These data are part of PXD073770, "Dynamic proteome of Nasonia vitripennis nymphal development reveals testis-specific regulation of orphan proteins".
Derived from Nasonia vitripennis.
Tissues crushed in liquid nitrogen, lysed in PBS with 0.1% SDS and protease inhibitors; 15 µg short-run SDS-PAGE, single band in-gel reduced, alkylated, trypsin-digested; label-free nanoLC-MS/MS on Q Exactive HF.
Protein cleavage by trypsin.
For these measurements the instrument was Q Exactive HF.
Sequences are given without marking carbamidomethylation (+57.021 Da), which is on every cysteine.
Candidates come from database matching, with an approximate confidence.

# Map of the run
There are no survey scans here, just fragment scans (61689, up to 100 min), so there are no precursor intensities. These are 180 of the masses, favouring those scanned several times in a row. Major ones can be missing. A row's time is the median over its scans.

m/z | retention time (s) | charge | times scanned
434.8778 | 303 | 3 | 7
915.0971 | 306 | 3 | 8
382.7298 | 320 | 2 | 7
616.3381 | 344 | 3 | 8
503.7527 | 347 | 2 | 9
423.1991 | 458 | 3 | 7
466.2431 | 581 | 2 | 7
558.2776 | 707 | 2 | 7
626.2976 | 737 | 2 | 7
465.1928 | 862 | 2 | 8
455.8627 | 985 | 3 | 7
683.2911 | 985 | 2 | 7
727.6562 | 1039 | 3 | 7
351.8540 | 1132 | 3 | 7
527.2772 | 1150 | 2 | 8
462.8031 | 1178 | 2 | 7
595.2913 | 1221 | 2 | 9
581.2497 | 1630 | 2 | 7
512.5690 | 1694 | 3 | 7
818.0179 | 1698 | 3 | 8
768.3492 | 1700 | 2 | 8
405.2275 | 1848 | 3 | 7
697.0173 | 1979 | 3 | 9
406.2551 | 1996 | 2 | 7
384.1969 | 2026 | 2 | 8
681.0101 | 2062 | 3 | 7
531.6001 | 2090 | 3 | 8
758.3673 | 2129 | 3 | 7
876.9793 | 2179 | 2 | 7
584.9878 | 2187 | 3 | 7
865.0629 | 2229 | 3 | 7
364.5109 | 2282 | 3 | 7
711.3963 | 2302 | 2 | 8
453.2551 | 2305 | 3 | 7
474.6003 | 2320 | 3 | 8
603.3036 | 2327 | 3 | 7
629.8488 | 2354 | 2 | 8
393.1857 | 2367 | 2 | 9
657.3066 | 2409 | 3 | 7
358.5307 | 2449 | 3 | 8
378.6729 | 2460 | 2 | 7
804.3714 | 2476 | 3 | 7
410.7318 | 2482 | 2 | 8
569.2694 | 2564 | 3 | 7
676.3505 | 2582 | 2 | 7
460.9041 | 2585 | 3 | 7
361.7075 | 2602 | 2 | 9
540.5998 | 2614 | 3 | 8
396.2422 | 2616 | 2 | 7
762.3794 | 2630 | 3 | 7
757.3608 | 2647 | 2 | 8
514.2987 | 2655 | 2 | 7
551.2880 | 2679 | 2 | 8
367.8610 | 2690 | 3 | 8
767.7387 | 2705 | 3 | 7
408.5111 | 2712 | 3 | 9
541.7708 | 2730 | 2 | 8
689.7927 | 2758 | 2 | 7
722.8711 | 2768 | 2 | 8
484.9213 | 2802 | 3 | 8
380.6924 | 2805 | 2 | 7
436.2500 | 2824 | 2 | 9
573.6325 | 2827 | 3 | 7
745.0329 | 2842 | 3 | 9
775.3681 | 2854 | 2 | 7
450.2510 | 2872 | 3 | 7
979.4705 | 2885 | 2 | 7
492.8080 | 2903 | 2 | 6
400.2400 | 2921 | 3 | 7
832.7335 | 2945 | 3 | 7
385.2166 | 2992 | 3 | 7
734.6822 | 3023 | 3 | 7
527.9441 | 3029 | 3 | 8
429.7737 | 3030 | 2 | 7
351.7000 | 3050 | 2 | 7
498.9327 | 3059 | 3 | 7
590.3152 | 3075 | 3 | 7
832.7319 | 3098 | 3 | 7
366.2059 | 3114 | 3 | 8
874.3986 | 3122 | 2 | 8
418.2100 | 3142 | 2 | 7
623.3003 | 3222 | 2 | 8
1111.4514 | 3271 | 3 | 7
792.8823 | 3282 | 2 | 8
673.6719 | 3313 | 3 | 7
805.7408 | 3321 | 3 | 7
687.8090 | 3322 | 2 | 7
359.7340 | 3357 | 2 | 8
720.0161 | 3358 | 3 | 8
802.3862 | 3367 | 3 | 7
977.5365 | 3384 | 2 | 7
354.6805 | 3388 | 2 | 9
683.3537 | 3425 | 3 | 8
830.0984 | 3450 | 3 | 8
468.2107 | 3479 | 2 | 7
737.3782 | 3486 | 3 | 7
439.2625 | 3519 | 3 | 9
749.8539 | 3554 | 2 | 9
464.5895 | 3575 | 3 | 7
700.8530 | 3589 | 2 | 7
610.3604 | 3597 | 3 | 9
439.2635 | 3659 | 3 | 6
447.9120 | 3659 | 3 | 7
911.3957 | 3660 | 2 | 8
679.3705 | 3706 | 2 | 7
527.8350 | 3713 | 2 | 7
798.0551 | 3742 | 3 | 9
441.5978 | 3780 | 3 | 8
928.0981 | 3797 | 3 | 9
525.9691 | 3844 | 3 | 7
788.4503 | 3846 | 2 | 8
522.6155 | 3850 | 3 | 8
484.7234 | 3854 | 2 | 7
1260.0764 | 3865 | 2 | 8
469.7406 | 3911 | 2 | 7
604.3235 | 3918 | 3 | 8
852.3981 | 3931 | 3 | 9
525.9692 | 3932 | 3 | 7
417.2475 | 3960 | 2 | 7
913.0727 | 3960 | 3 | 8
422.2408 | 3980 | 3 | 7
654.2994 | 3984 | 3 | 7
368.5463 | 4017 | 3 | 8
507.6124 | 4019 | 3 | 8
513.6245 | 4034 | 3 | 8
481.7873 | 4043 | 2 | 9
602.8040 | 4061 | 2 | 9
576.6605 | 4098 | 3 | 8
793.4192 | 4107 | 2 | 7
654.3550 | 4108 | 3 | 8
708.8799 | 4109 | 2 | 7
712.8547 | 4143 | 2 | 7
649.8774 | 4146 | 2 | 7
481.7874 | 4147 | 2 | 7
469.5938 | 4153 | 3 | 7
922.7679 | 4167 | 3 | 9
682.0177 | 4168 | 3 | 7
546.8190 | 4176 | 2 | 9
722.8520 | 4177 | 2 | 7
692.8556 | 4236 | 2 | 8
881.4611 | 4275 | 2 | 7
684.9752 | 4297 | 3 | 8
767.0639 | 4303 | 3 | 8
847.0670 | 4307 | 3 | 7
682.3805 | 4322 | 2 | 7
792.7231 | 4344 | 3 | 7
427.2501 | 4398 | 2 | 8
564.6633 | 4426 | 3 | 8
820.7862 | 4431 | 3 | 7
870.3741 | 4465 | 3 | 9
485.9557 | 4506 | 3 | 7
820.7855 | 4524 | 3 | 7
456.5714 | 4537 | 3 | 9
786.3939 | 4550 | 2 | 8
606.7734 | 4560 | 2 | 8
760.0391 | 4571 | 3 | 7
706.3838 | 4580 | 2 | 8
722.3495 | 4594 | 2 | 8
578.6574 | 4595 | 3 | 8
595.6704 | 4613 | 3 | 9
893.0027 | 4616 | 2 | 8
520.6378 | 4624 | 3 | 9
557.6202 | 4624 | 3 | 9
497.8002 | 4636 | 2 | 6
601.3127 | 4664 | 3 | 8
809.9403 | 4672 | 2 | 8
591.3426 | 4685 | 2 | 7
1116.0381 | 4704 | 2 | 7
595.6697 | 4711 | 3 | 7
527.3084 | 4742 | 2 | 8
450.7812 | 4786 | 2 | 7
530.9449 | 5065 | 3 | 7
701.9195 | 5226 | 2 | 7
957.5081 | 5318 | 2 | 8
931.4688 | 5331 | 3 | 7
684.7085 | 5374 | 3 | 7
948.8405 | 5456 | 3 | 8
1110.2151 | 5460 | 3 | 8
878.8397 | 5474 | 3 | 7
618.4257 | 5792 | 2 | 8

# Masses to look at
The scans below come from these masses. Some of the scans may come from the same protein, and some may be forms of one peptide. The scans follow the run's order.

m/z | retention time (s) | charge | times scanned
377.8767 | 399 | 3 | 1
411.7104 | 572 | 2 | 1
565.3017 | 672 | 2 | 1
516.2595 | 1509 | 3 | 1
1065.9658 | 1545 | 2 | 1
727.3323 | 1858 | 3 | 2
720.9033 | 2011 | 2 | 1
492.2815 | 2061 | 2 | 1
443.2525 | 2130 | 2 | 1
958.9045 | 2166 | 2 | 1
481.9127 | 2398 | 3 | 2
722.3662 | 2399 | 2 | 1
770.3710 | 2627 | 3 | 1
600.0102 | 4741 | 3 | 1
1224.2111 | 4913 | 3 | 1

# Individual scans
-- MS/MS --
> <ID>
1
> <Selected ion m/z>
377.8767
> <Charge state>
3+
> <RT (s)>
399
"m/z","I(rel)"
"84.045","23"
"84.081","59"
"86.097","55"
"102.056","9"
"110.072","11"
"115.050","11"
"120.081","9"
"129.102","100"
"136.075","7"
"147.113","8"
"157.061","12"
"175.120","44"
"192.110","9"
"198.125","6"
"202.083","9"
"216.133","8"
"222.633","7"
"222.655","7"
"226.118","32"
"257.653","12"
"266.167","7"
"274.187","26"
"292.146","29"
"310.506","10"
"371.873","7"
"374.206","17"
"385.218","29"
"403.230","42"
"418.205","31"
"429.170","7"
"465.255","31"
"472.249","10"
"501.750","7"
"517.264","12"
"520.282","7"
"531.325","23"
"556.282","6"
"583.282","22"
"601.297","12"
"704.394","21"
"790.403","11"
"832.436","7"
Sequences that fit:
* IRDSEKEVR - 99%
Protein: FYVE-type domain-containing protein (A0A7M7J0T8)
Matched peaks: 84.081 -> imm(K-NH3) | 86.097 -> imm(L/I) | 175.120 -> y1+ | 403.230 -> y3+ | 385.218 -> b3+ | 292.146 -> b5-H2O++ | 274.187 -> y2+ | 84.045 -> imm(E-H2O) | 531.325 -> y4+ | 583.282 -> b5-H2O+ | 374.206 -> y6++ | 257.653 -> y4-NH3++ | 601.297 -> b5+ | 472.249 -> b4+ | 102.056 -> imm(E) | 371.873 -> precursor-H2O+++ | 266.167 -> y4++

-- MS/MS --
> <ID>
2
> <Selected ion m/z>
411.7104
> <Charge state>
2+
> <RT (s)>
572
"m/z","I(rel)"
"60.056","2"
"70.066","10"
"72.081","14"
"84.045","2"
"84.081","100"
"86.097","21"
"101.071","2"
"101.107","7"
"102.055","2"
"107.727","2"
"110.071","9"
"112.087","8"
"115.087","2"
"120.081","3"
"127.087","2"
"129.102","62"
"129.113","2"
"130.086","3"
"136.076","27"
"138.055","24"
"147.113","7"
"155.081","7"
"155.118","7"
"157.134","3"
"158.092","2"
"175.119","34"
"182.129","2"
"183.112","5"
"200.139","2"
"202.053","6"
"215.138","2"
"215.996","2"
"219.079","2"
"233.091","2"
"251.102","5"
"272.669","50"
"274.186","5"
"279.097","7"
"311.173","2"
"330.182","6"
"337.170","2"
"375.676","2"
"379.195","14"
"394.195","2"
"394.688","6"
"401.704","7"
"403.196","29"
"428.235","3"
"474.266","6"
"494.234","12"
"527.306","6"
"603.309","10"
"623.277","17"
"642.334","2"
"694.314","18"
Sequences that fit:
* KAEGFDR - 99%
Protein: Heterochromatin protein 1 (100113560, A0A7M7GFS1)
Matched peaks: 84.081 -> imm(K-NH3) | 175.119 -> y1+ | 403.196 -> precursor-NH3++ | 694.314 -> y6+ | 623.277 -> y5+ | 494.234 -> y4+ | 112.087 -> imm(R-NH3) | 101.107 -> a1+ | 183.112 -> b2-NH3+ | 120.081 -> imm(F) | 129.113 -> imm(R) | 158.092 -> y1-NH3+ | 200.139 -> b2+ | 102.055 -> imm(E) | 311.173 -> b3-H2O+ | 84.045 -> imm(E-H2O) | 182.129 -> b2-H2O+

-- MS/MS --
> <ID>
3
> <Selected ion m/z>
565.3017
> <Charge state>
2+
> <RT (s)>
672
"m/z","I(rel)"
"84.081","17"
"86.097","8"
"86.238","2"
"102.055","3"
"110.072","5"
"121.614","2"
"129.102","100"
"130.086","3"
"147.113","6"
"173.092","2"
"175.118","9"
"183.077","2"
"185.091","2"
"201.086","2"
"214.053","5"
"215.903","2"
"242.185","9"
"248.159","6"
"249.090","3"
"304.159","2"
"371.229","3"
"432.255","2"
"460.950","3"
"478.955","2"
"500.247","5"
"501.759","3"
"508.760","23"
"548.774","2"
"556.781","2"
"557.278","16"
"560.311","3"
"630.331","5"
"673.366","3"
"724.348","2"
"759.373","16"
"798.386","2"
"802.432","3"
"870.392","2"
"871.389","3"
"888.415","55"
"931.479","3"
Sequences that fit:
* LKEENNNLR - 98%
Protein: FYVE-type domain-containing protein (A0A7M7J0T8)
Matched peaks: 888.415 -> y7+ | 508.760 -> y8++ | 84.081 -> imm(K-NH3) | 759.373 -> y6+ | 242.185 -> b2+ | 175.118 -> y1+ | 86.097 -> imm(L/I) | 500.247 -> y8-NH3++ | 630.331 -> y5+ | 371.229 -> b3+ | 102.055 -> imm(E) | 871.389 -> y7-NH3+ | 556.781 -> precursor-NH3++

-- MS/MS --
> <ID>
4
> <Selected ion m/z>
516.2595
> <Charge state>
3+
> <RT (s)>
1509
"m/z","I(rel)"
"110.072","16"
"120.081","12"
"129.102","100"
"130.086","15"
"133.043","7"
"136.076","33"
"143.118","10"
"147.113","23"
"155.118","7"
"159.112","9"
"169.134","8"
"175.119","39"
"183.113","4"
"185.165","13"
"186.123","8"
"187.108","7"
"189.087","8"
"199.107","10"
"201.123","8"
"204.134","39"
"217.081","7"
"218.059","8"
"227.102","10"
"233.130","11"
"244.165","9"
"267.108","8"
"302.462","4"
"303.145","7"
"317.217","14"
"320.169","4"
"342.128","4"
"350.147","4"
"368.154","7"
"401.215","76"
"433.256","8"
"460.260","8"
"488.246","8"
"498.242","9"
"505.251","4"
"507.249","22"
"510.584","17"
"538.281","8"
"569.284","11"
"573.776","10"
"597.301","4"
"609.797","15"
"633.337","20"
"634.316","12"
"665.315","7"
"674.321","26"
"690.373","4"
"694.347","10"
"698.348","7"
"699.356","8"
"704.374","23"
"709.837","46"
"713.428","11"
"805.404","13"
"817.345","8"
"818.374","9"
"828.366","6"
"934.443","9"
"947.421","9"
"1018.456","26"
Sequences that fit:
* KAEGFDRNLDPER - 90%
Protein: Heterochromatin protein 1 (100113560, A0A7M7GFS1)
Matched peaks: 401.215 -> y3+ | 709.837 -> y12++ | 175.119 -> y1+ | 674.321 -> y11++ | 510.584 -> precursor-NH3+++ | 609.797 -> y10++ | 120.081 -> imm(F) | 573.776 -> b10++ | 665.315 -> y11-H2O++ | 183.113 -> b2-NH3+ | 342.128 -> internal-DPE

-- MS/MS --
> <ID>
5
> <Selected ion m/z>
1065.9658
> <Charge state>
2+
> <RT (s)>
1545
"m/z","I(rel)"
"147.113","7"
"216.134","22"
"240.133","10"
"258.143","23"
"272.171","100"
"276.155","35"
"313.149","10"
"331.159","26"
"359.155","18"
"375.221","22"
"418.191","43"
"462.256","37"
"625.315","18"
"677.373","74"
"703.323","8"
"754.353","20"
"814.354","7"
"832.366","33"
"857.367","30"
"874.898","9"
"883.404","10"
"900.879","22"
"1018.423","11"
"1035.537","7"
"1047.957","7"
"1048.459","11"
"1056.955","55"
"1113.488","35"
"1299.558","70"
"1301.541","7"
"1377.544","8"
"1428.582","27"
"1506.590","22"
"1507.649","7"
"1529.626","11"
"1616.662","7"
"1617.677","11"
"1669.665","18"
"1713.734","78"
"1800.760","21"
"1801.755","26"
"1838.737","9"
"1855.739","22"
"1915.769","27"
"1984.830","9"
Sequences that fit:
* SKDSPSTEGETEEEYSVEK - 99%
Protein: Heterochromatin protein 1 (100113560, A0A7M7GFS1)
Matched peaks: 1713.734 -> y15+ | 1299.558 -> y11+ | 1056.955 -> precursor-H2O++ | 418.191 -> b4+ | 462.256 -> y4+ | 1113.488 -> y9+ | 276.155 -> y2+ | 832.366 -> b8+ | 857.367 -> y15++ | 1915.769 -> y17+ | 1428.582 -> y12+ | 1801.755 -> y16+ isotope | 331.159 -> b3+ | 258.143 -> y2-H2O+ | 900.879 -> y16++ | 375.221 -> y3+ | 216.134 -> b2+ | 1506.590 -> b14+ | 1855.739 -> b17+ | 1800.760 -> y16+ | 754.353 -> y6+ | 625.315 -> y5+ | 1669.665 -> b15+ | 1018.423 -> b10+ | 1617.677 -> y14+ isotope | 1529.626 -> y13+ | 883.404 -> y7+ | 313.149 -> b3-H2O+ | 1838.737 -> b17-NH3+ | 1984.830 -> b18+ | 703.323 -> b7+ | 1377.544 -> b13+ | 814.354 -> b8-H2O+ | 1616.662 -> y14+ | 147.113 -> y1+

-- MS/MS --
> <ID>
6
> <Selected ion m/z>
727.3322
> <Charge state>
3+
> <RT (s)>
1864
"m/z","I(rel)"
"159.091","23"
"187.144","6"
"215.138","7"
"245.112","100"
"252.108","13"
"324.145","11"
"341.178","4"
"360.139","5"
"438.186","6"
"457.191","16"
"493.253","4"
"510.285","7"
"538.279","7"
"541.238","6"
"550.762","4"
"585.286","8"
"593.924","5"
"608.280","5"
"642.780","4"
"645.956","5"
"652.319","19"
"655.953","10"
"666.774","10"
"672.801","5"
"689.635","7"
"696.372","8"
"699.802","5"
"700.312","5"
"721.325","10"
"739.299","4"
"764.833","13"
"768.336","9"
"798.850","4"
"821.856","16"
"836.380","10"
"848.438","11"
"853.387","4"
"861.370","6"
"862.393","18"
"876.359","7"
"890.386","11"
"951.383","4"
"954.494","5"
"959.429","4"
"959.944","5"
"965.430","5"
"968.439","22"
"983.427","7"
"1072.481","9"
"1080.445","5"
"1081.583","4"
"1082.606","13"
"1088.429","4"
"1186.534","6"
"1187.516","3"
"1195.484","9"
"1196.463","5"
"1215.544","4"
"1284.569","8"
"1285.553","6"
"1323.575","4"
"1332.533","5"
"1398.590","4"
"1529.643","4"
Sequences that fit:
* LTWHNPVHDDEGGHKPDPE - 99%
Protein: Heterochromatin protein 1 (100113560, A0A7M7GFS1)
Matched peaks: 245.112 -> y2+ | 159.091 -> imm(W) | 968.439 -> b17++ | 652.319 -> b5+ | 862.393 -> b15++ | 821.856 -> y15++ | 457.191 -> y4+ | 252.108 -> internal-HN | 764.833 -> y14++ | 848.438 -> b7+ | 890.386 -> y16++ | 324.145 -> internal-WH | 836.380 -> y8+ | 666.774 -> y12++ | 721.325 -> precursor-H2O+++ | 655.953 -> y17+++ | 1195.484 -> y11+ | 585.286 -> y5+ | 538.279 -> b4+ | 215.138 -> b2+ | 510.285 -> a4+ | 983.427 -> y17++ | 689.635 -> y18+++ | 187.144 -> a2+ | 438.186 -> internal-WHN | 593.924 -> y16+++ | 672.801 -> b11++ | 1332.533 -> y12+ | 965.430 -> y9+ | 608.280 -> b10++ | 360.139 -> y3+ | 493.253 -> b8++ | 550.762 -> b9++ | 853.387 -> b15-H2O++ | 341.178 -> internal-KPD | 959.429 -> b17-H2O++ | 1215.544 -> b10+

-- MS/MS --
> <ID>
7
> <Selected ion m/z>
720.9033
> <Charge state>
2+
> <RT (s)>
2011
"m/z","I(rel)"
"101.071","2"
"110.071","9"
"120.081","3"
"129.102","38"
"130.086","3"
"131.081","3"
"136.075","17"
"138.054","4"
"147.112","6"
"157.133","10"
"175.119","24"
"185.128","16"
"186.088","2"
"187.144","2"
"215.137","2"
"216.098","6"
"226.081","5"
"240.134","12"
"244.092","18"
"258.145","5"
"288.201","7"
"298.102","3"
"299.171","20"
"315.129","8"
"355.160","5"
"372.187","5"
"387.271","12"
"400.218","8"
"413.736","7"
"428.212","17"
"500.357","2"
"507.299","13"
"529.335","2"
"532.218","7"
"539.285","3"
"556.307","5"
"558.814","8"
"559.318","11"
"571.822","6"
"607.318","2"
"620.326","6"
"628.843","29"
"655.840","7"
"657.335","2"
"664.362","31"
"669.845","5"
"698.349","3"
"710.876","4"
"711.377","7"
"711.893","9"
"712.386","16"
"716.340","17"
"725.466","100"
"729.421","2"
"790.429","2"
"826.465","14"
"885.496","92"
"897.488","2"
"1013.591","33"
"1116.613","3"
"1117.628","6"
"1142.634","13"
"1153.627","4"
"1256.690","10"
Sequences that fit:
* IANEKCPQIVIR - 99%
Protein: Heterochromatin protein 1 (100113560, A0A7M7GFS1)
Matched peaks: 725.466 -> y6+ | 885.496 -> y7+ | 1013.591 -> y8+ | 664.362 -> y11++ | 628.843 -> y10++ | 175.119 -> y1+ | 299.171 -> b3+ | 244.092 -> internal-NE | 428.212 -> b4+ | 716.340 -> b6+ | 712.386 -> precursor-NH3++ | 185.128 -> b2+ | 1142.634 -> y9+ | 507.299 -> y8++ | 387.271 -> y3+ | 240.134 -> internal-EK-H2O | 157.133 -> a2+ | 711.893 -> precursor-H2O++ | 315.129 -> internal-ANE | 400.218 -> a4+ | 288.201 -> y2+ | 532.218 -> internal-NEKC | 655.840 -> y11-NH3++ | 216.098 -> internal-NE-CO | 620.326 -> y10-NH3++ | 571.822 -> y9++ | 226.081 -> internal-NE-H2O | 556.307 -> b5+ | 372.187 -> internal-NEK | 258.145 -> internal-EK | 539.285 -> b5-NH3+ | 500.357 -> y4+ | 186.088 -> internal-AN | 101.071 -> imm(Q)

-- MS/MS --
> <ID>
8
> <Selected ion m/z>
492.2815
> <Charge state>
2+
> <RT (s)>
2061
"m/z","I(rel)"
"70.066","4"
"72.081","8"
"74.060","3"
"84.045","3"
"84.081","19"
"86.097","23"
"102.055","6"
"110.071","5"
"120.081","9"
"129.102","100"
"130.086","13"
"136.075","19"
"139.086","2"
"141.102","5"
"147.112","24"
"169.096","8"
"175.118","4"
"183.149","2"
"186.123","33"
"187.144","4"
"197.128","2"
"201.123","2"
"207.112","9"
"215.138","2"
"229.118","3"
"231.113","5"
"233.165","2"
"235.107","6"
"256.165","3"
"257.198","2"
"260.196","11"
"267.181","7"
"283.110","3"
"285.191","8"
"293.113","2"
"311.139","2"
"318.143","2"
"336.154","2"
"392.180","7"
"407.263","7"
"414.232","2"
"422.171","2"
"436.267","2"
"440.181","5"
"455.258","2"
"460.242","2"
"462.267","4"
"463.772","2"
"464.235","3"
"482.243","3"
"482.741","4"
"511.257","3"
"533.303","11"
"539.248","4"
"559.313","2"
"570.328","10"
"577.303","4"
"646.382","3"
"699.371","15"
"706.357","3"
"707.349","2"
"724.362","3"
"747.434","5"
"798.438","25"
Sequences that fit:
* GKVEYFLK - 99%
Protein: Heterochromatin protein 1 (100113560, A0A7M7GFS1)
Matched peaks: 129.102 -> y1-H2O+ | 186.123 -> b2+ | 798.438 -> y6+ | 147.112 -> y1+ | 86.097 -> imm(L/I) | 136.075 -> imm(Y) | 84.081 -> imm(K-NH3) | 699.371 -> y5+ | 130.086 -> y1-NH3+ | 260.196 -> y2+ | 570.328 -> y4+ | 120.081 -> imm(F) | 72.081 -> imm(V) | 169.096 -> b2-NH3+ | 285.191 -> b3+ | 267.181 -> b3-H2O+ | 407.263 -> y3+ | 392.180 -> internal-VEY | 102.055 -> imm(E) | 440.181 -> internal-EYF | 539.248 -> internal-VEYF | 577.303 -> b5+ | 84.045 -> imm(E-H2O) | 229.118 -> internal-VE | 724.362 -> b6+ | 706.357 -> b6-H2O+ | 463.772 -> y7++ | 257.198 -> a3+ | 455.258 -> y7-NH3++ | 422.171 -> internal-EYF-H2O | 293.113 -> internal-EY | 414.232 -> b4+ | 201.123 -> internal-VE-CO | 311.139 -> internal-YF

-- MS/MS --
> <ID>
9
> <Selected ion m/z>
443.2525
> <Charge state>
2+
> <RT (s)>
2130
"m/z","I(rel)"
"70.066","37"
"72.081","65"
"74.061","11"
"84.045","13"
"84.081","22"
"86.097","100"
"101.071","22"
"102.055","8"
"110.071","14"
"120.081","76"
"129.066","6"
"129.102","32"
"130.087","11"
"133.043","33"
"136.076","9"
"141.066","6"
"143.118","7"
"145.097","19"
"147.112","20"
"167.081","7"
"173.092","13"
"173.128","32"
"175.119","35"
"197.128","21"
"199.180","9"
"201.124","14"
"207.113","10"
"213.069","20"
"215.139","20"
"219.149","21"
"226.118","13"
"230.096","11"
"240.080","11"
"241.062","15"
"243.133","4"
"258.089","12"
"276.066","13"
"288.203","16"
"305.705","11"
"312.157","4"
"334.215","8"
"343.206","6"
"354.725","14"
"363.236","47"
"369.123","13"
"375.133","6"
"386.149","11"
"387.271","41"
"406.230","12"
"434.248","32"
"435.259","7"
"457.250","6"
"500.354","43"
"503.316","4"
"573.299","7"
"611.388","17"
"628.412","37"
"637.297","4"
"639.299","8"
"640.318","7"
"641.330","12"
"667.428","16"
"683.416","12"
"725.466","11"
Relative to scan 7, this peptide measures about 555.30 Da lighter. Recurring here: scan 7's y1+, y2+, y3+, y4+ and y6+.
Sequences that fit:
* CPQIVIR - 99%
Protein: Heterochromatin protein 1 (100113560, A0A7M7GFS1)
Matched peaks: 86.097 -> imm(L/I) | 72.081 -> imm(V) | 363.236 -> y6++ | 500.354 -> y4+ | 387.271 -> y3+ | 628.412 -> y5+ | 70.066 -> imm(P) | 175.119 -> y1+ | 133.043 -> a1+ | 434.248 -> precursor-H2O++ | 101.071 -> imm(Q) | 611.388 -> y5-NH3+ | 288.203 -> y2+ | 354.725 -> y6-NH3++ | 369.123 -> b3-NH3+ | 84.045 -> imm(Q-NH3) | 226.118 -> internal-PQ | 258.089 -> b2+ | 725.466 -> y6+ | 240.080 -> b2-H2O+ | 230.096 -> a2+ | 386.149 -> b3+

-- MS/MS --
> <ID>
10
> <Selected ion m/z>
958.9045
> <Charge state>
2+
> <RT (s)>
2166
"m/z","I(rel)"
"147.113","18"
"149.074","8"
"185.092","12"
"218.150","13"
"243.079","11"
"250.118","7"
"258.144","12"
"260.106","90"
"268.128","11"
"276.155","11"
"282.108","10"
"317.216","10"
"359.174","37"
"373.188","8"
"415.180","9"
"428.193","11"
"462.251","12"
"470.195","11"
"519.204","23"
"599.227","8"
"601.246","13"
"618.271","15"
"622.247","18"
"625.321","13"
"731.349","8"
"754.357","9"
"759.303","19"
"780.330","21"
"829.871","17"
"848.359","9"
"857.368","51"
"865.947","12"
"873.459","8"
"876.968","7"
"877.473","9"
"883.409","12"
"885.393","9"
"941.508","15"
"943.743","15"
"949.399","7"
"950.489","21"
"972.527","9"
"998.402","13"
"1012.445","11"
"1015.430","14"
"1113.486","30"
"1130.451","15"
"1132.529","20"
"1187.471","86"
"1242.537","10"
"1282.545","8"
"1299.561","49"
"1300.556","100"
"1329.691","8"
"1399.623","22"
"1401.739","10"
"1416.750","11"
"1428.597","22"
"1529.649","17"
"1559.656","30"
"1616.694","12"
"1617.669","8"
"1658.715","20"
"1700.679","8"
Sequences that fit:
* DSPSTEGETEEEYSVEK via the M+1 peak - 99%
Protein: Heterochromatin protein 1 (100113560, A0A7M7GFS1)
Matched peaks: 1300.556 -> y11+ isotope | 857.368 -> y15++ | 1299.561 -> y11+ | 1113.486 -> y9+ | 1428.597 -> y12+ | 147.113 -> y1+ | 1529.649 -> y13+ | 601.246 -> internal-PSTEGE | 625.321 -> y5+ | 1616.694 -> y14+ | 258.144 -> y2-H2O+ | 883.409 -> y7+ | 462.251 -> y4+ | 470.195 -> b5-H2O+ | 276.155 -> y2+ | 1012.445 -> y8+ | 1242.537 -> y10+ | 282.108 -> b3-H2O+ | 848.359 -> y15-H2O++ | 754.357 -> y6+ | 415.180 -> internal-PSTE | 599.227 -> b6-H2O+ | 1282.545 -> y11-NH3+ | 949.399 -> precursor-H2O++

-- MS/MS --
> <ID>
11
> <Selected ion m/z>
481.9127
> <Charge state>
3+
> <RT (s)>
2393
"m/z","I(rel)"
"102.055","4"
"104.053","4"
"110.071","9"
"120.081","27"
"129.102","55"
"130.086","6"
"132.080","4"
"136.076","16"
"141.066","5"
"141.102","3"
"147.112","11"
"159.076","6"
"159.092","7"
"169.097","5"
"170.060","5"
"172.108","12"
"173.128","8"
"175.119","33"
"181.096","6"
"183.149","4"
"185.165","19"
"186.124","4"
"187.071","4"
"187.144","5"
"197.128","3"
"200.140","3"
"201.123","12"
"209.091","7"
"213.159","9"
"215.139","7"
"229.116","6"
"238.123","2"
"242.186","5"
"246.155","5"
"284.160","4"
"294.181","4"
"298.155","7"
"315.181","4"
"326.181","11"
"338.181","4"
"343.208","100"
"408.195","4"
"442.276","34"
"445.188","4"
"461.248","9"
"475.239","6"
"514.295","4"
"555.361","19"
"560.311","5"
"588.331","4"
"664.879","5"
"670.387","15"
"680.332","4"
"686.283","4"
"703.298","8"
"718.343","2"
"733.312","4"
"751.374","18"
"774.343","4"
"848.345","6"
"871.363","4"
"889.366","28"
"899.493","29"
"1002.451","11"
Sequences that fit:
* WKGTDDADLVPAR - 98%
Protein: Heterochromatin protein 1 (100113560, A0A7M7GFS1)
Matched peaks: 343.208 -> y3+ | 442.276 -> y4+ | 175.119 -> y1+ | 889.366 -> b8+ | 185.165 -> internal-LV-CO | 555.361 -> y5+ | 670.387 -> y6+ | 172.108 -> y3++ | 201.123 -> internal-DL-CO | 1002.451 -> b9+ | 326.181 -> y3-NH3+ | 213.159 -> internal-LV | 703.298 -> b6+ | 159.092 -> imm(W) | 298.155 -> b2-NH3+ | 229.116 -> internal-DL | 159.076 -> internal-GT | 141.066 -> internal-GT-H2O | 246.155 -> y2+ | 169.097 -> internal-PA | 186.124 -> internal-KG | 445.188 -> b8++ | 774.343 -> b7+ | 871.363 -> b8-H2O+ | 686.283 -> b6-NH3+ | 315.181 -> b2+ | 187.071 -> internal-DA | 141.102 -> internal-PA-CO | 197.128 -> internal-VP

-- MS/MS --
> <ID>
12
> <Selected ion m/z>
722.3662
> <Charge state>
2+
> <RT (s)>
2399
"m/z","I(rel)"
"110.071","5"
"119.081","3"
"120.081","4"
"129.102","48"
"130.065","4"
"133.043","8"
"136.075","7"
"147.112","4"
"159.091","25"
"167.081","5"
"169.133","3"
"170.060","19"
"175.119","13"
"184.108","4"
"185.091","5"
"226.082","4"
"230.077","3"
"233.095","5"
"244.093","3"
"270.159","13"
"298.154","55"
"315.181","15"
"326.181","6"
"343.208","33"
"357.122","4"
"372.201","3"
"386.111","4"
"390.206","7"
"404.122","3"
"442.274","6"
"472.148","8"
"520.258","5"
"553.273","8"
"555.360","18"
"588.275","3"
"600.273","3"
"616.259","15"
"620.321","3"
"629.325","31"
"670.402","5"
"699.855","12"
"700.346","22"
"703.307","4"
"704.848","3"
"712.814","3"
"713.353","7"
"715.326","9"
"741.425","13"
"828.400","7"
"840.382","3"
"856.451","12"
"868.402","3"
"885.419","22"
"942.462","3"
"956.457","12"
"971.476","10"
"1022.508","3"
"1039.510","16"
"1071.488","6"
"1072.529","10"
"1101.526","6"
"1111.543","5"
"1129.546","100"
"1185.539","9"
Same neutral mass as scan 11, in a different charge state and at about the same time. The peaks in common include that scan's b2+, b6+, y1+, y3+, y4+ and y5+.
Sequences that fit:
* WKGTDDADLVPAR - 99%
Protein: Heterochromatin protein 1 (100113560, A0A7M7GFS1)
Matched peaks: 1129.546 -> y11+ | 298.154 -> b2-NH3+ | 343.208 -> y3+ | 629.325 -> y12++ | 159.091 -> imm(W) | 555.360 -> y5+ | 315.181 -> b2+ | 741.425 -> y7+ | 175.119 -> y1+ | 856.451 -> y8+ | 1072.529 -> y10+ | 971.476 -> y9+ | 713.353 -> precursor-H2O++ | 442.274 -> y4+ | 1101.526 -> b10+ | 326.181 -> y3-NH3+ | 1111.543 -> y11-H2O+ | 703.307 -> b6+ | 620.321 -> y12-H2O++ | 372.201 -> b3+ | 588.275 -> b5+
Probable second peptide in the scan: EMNDAGQFYTNR (2+), giving 390.206 -> y3+ | 553.273 -> y4+ | 828.400 -> y6+ | 885.419 -> y7+ | 956.457 -> y8+ | 1071.488 -> y9+

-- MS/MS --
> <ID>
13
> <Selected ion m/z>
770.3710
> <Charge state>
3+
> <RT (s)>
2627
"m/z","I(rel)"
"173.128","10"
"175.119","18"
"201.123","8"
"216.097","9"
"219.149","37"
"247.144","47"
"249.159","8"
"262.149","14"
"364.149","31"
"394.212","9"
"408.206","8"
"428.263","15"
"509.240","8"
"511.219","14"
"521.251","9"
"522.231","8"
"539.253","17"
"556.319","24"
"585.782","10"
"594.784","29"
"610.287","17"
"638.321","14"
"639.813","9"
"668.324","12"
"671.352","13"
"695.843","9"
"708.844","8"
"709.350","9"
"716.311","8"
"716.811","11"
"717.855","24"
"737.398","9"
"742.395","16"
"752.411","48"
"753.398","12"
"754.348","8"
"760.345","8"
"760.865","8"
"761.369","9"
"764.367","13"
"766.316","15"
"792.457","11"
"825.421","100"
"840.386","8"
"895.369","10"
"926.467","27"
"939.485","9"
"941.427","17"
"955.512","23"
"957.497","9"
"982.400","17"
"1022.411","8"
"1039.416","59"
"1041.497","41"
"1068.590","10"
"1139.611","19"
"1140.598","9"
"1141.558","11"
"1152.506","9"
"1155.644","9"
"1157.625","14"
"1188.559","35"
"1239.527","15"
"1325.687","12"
Sequences that fit:
* KVASQLGADSLSLGSENEDSSSK - 90%
Protein: FYVE-type domain-containing protein (A0A7M7J0T8)
Matched peaks: 1039.416 -> y10+ | 1041.497 -> y21++ | 1139.611 -> b12-H2O+ | 982.400 -> y9+ | 766.316 -> y7+ | 1239.527 -> y12+ | 1157.625 -> b12+ | 764.367 -> precursor-H2O+++ | 895.369 -> y8+ | 1152.506 -> y11+ | 957.497 -> b10+ | 1140.598 -> b12-NH3+ | 939.485 -> b10-H2O+ | 408.206 -> y4+

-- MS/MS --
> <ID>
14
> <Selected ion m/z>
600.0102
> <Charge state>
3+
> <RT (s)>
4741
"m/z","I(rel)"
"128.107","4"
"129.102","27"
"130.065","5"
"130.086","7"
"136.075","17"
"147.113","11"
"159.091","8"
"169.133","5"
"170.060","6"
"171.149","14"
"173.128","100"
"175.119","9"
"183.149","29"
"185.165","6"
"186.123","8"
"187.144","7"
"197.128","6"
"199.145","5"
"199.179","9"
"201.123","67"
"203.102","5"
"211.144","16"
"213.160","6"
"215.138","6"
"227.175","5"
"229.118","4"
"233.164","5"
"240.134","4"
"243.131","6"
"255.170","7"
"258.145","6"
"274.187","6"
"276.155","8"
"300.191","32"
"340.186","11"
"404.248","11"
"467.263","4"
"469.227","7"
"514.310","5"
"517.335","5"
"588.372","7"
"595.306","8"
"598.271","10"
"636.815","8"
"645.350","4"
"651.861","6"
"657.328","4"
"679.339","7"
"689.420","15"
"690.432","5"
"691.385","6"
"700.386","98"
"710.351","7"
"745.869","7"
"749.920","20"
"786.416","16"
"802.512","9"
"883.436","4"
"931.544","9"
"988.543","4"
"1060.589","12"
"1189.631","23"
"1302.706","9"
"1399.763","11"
Sequences that fit:
* SLVVPLEEEITALKEK - 99%
Protein: FYVE-type domain-containing protein (A0A7M7J0T8)
Matched peaks: 173.128 -> a2+ | 700.386 -> y12++ | 201.123 -> b2+ | 300.191 -> b3+ | 183.149 -> internal-PL-CO | 129.102 -> y1-H2O+ | 1189.631 -> y10+ | 749.920 -> y13++ | 211.144 -> internal-PL | 689.420 -> y6+ | 171.149 -> internal-VV-CO | 1060.589 -> y9+ | 1399.763 -> y12+ | 340.186 -> internal-PLE | 147.113 -> y1+ | 404.248 -> y3+ | 598.271 -> internal-PLEEE | 931.544 -> y8+ | 1302.706 -> y11+ | 276.155 -> y2+ | 469.227 -> internal-PLEE | 588.372 -> y5+ | 187.144 -> internal-IT-CO | 130.086 -> y1-NH3+ | 691.385 -> y12-H2O++ | 258.145 -> y2-H2O+ | 215.138 -> internal-IT | 243.131 -> internal-LE | 197.128 -> internal-VP | 651.861 -> y11++ | 185.165 -> internal-LV-CO | 213.160 -> internal-LV | 199.145 -> internal-VV | 517.335 -> y4+ | 169.133 -> internal-VP-CO

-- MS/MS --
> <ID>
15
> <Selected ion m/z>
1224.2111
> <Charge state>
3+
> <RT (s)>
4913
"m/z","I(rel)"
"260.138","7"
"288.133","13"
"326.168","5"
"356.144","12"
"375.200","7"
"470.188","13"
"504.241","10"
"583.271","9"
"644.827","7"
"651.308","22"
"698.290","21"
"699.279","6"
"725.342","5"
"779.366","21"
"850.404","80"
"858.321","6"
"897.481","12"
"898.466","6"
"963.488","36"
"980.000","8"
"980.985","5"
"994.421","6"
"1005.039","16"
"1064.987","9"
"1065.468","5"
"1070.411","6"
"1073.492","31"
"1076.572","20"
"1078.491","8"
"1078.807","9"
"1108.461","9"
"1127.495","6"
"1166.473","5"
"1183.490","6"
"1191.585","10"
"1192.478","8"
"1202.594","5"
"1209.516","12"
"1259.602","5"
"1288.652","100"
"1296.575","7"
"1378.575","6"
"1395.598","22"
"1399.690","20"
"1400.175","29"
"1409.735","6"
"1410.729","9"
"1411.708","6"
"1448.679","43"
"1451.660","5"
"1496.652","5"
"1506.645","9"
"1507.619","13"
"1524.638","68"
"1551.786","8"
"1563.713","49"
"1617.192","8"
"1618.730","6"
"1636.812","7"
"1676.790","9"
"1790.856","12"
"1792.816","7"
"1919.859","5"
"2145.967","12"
Sequences that fit:
* WKGYSNEENTWEPEENLDCPDLIAQFEEAR via the M+1 peak - 99%
Protein: Heterochromatin protein 1 (100113560, A0A7M7GFS1)
Matched peaks: 1288.652 -> y11+ | 850.404 -> y7+ | 1524.638 -> b12+ | 1563.713 -> y13+ | 1448.679 -> y12+ | 963.488 -> y8+ | 1073.492 -> y18++ | 651.308 -> y5+ | 1395.598 -> b11+ | 779.366 -> y6+ | 698.290 -> b11++ | 1076.572 -> y9+ | 1507.619 -> b12-NH3+ | 470.188 -> internal-PEEN | 288.133 -> internal-TW | 356.144 -> internal-EPE | 1209.516 -> b10+ | 2145.967 -> y18+ | 1790.856 -> y15+ | 504.241 -> y4+ | 1191.585 -> y10+ | 583.271 -> internal-PEENL | 1676.790 -> y14+ | 1108.461 -> b9+ | 1506.645 -> b12-H2O+ | 1064.987 -> y18-NH3++ | 1192.478 -> b10-NH3+ | 375.200 -> y3+ | 644.827 -> y11++ | 260.138 -> internal-TW-CO | 1378.575 -> b11-NH3+ | 994.421 -> b8+ | 326.168 -> internal-PDL | 1919.859 -> y16+

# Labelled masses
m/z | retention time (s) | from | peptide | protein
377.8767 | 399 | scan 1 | IRDSEKEVR | FYVE-type domain-containing protein (A0A7M7J0T8)
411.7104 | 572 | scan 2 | KAEGFDR | Heterochromatin protein 1 (A0A7M7GFS1)
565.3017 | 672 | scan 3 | LKEENNNLR | FYVE-type domain-containing protein (A0A7M7J0T8)
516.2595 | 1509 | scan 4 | KAEGFDRNLDPER | Heterochromatin protein 1 (A0A7M7GFS1)
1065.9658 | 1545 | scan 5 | SKDSPSTEGETEEEYSVEK | Heterochromatin protein 1 (A0A7M7GFS1)
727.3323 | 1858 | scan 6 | LTWHNPVHDDEGGHKPDPE | Heterochromatin protein 1 (A0A7M7GFS1)
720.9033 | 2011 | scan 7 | IANEKCPQIVIR | Heterochromatin protein 1 (A0A7M7GFS1)
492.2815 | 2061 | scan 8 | GKVEYFLK | Heterochromatin protein 1 (A0A7M7GFS1)
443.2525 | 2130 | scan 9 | CPQIVIR | Heterochromatin protein 1 (A0A7M7GFS1)
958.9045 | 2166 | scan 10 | DSPSTEGETEEEYSVEK via the M+1 peak | Heterochromatin protein 1 (A0A7M7GFS1)
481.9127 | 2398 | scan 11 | WKGTDDADLVPAR | Heterochromatin protein 1 (A0A7M7GFS1)
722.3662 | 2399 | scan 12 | WKGTDDADLVPAR | Heterochromatin protein 1 (A0A7M7GFS1)
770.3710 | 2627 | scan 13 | KVASQLGADSLSLGSENEDSSSK | FYVE-type domain-containing protein (A0A7M7J0T8)
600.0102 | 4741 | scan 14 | SLVVPLEEEITALKEK | FYVE-type domain-containing protein (A0A7M7J0T8)
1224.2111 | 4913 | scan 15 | WKGYSNEENTWEPEENLDCPDLIAQFEEAR via the M+1 peak | Heterochromatin protein 1 (A0A7M7GFS1)

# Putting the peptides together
- Scans 1, 3, 13 and 14: 4 peptides of FYVE-type domain-containing protein (A0A7M7J0T8). These scans cover residues 142-150, 176-198, 212-227 and 511-519 of its 595 residues.
- Scans 2, 4, 5, 6, 7, 8, 9, 10, 11, 12 and 15: 10 peptides of Heterochromatin protein 1 (100113560, A0A7M7GFS1). These scans cover residues 4-22, 31-68, 108-120, 137-161 and 167-185 of its 185 residues.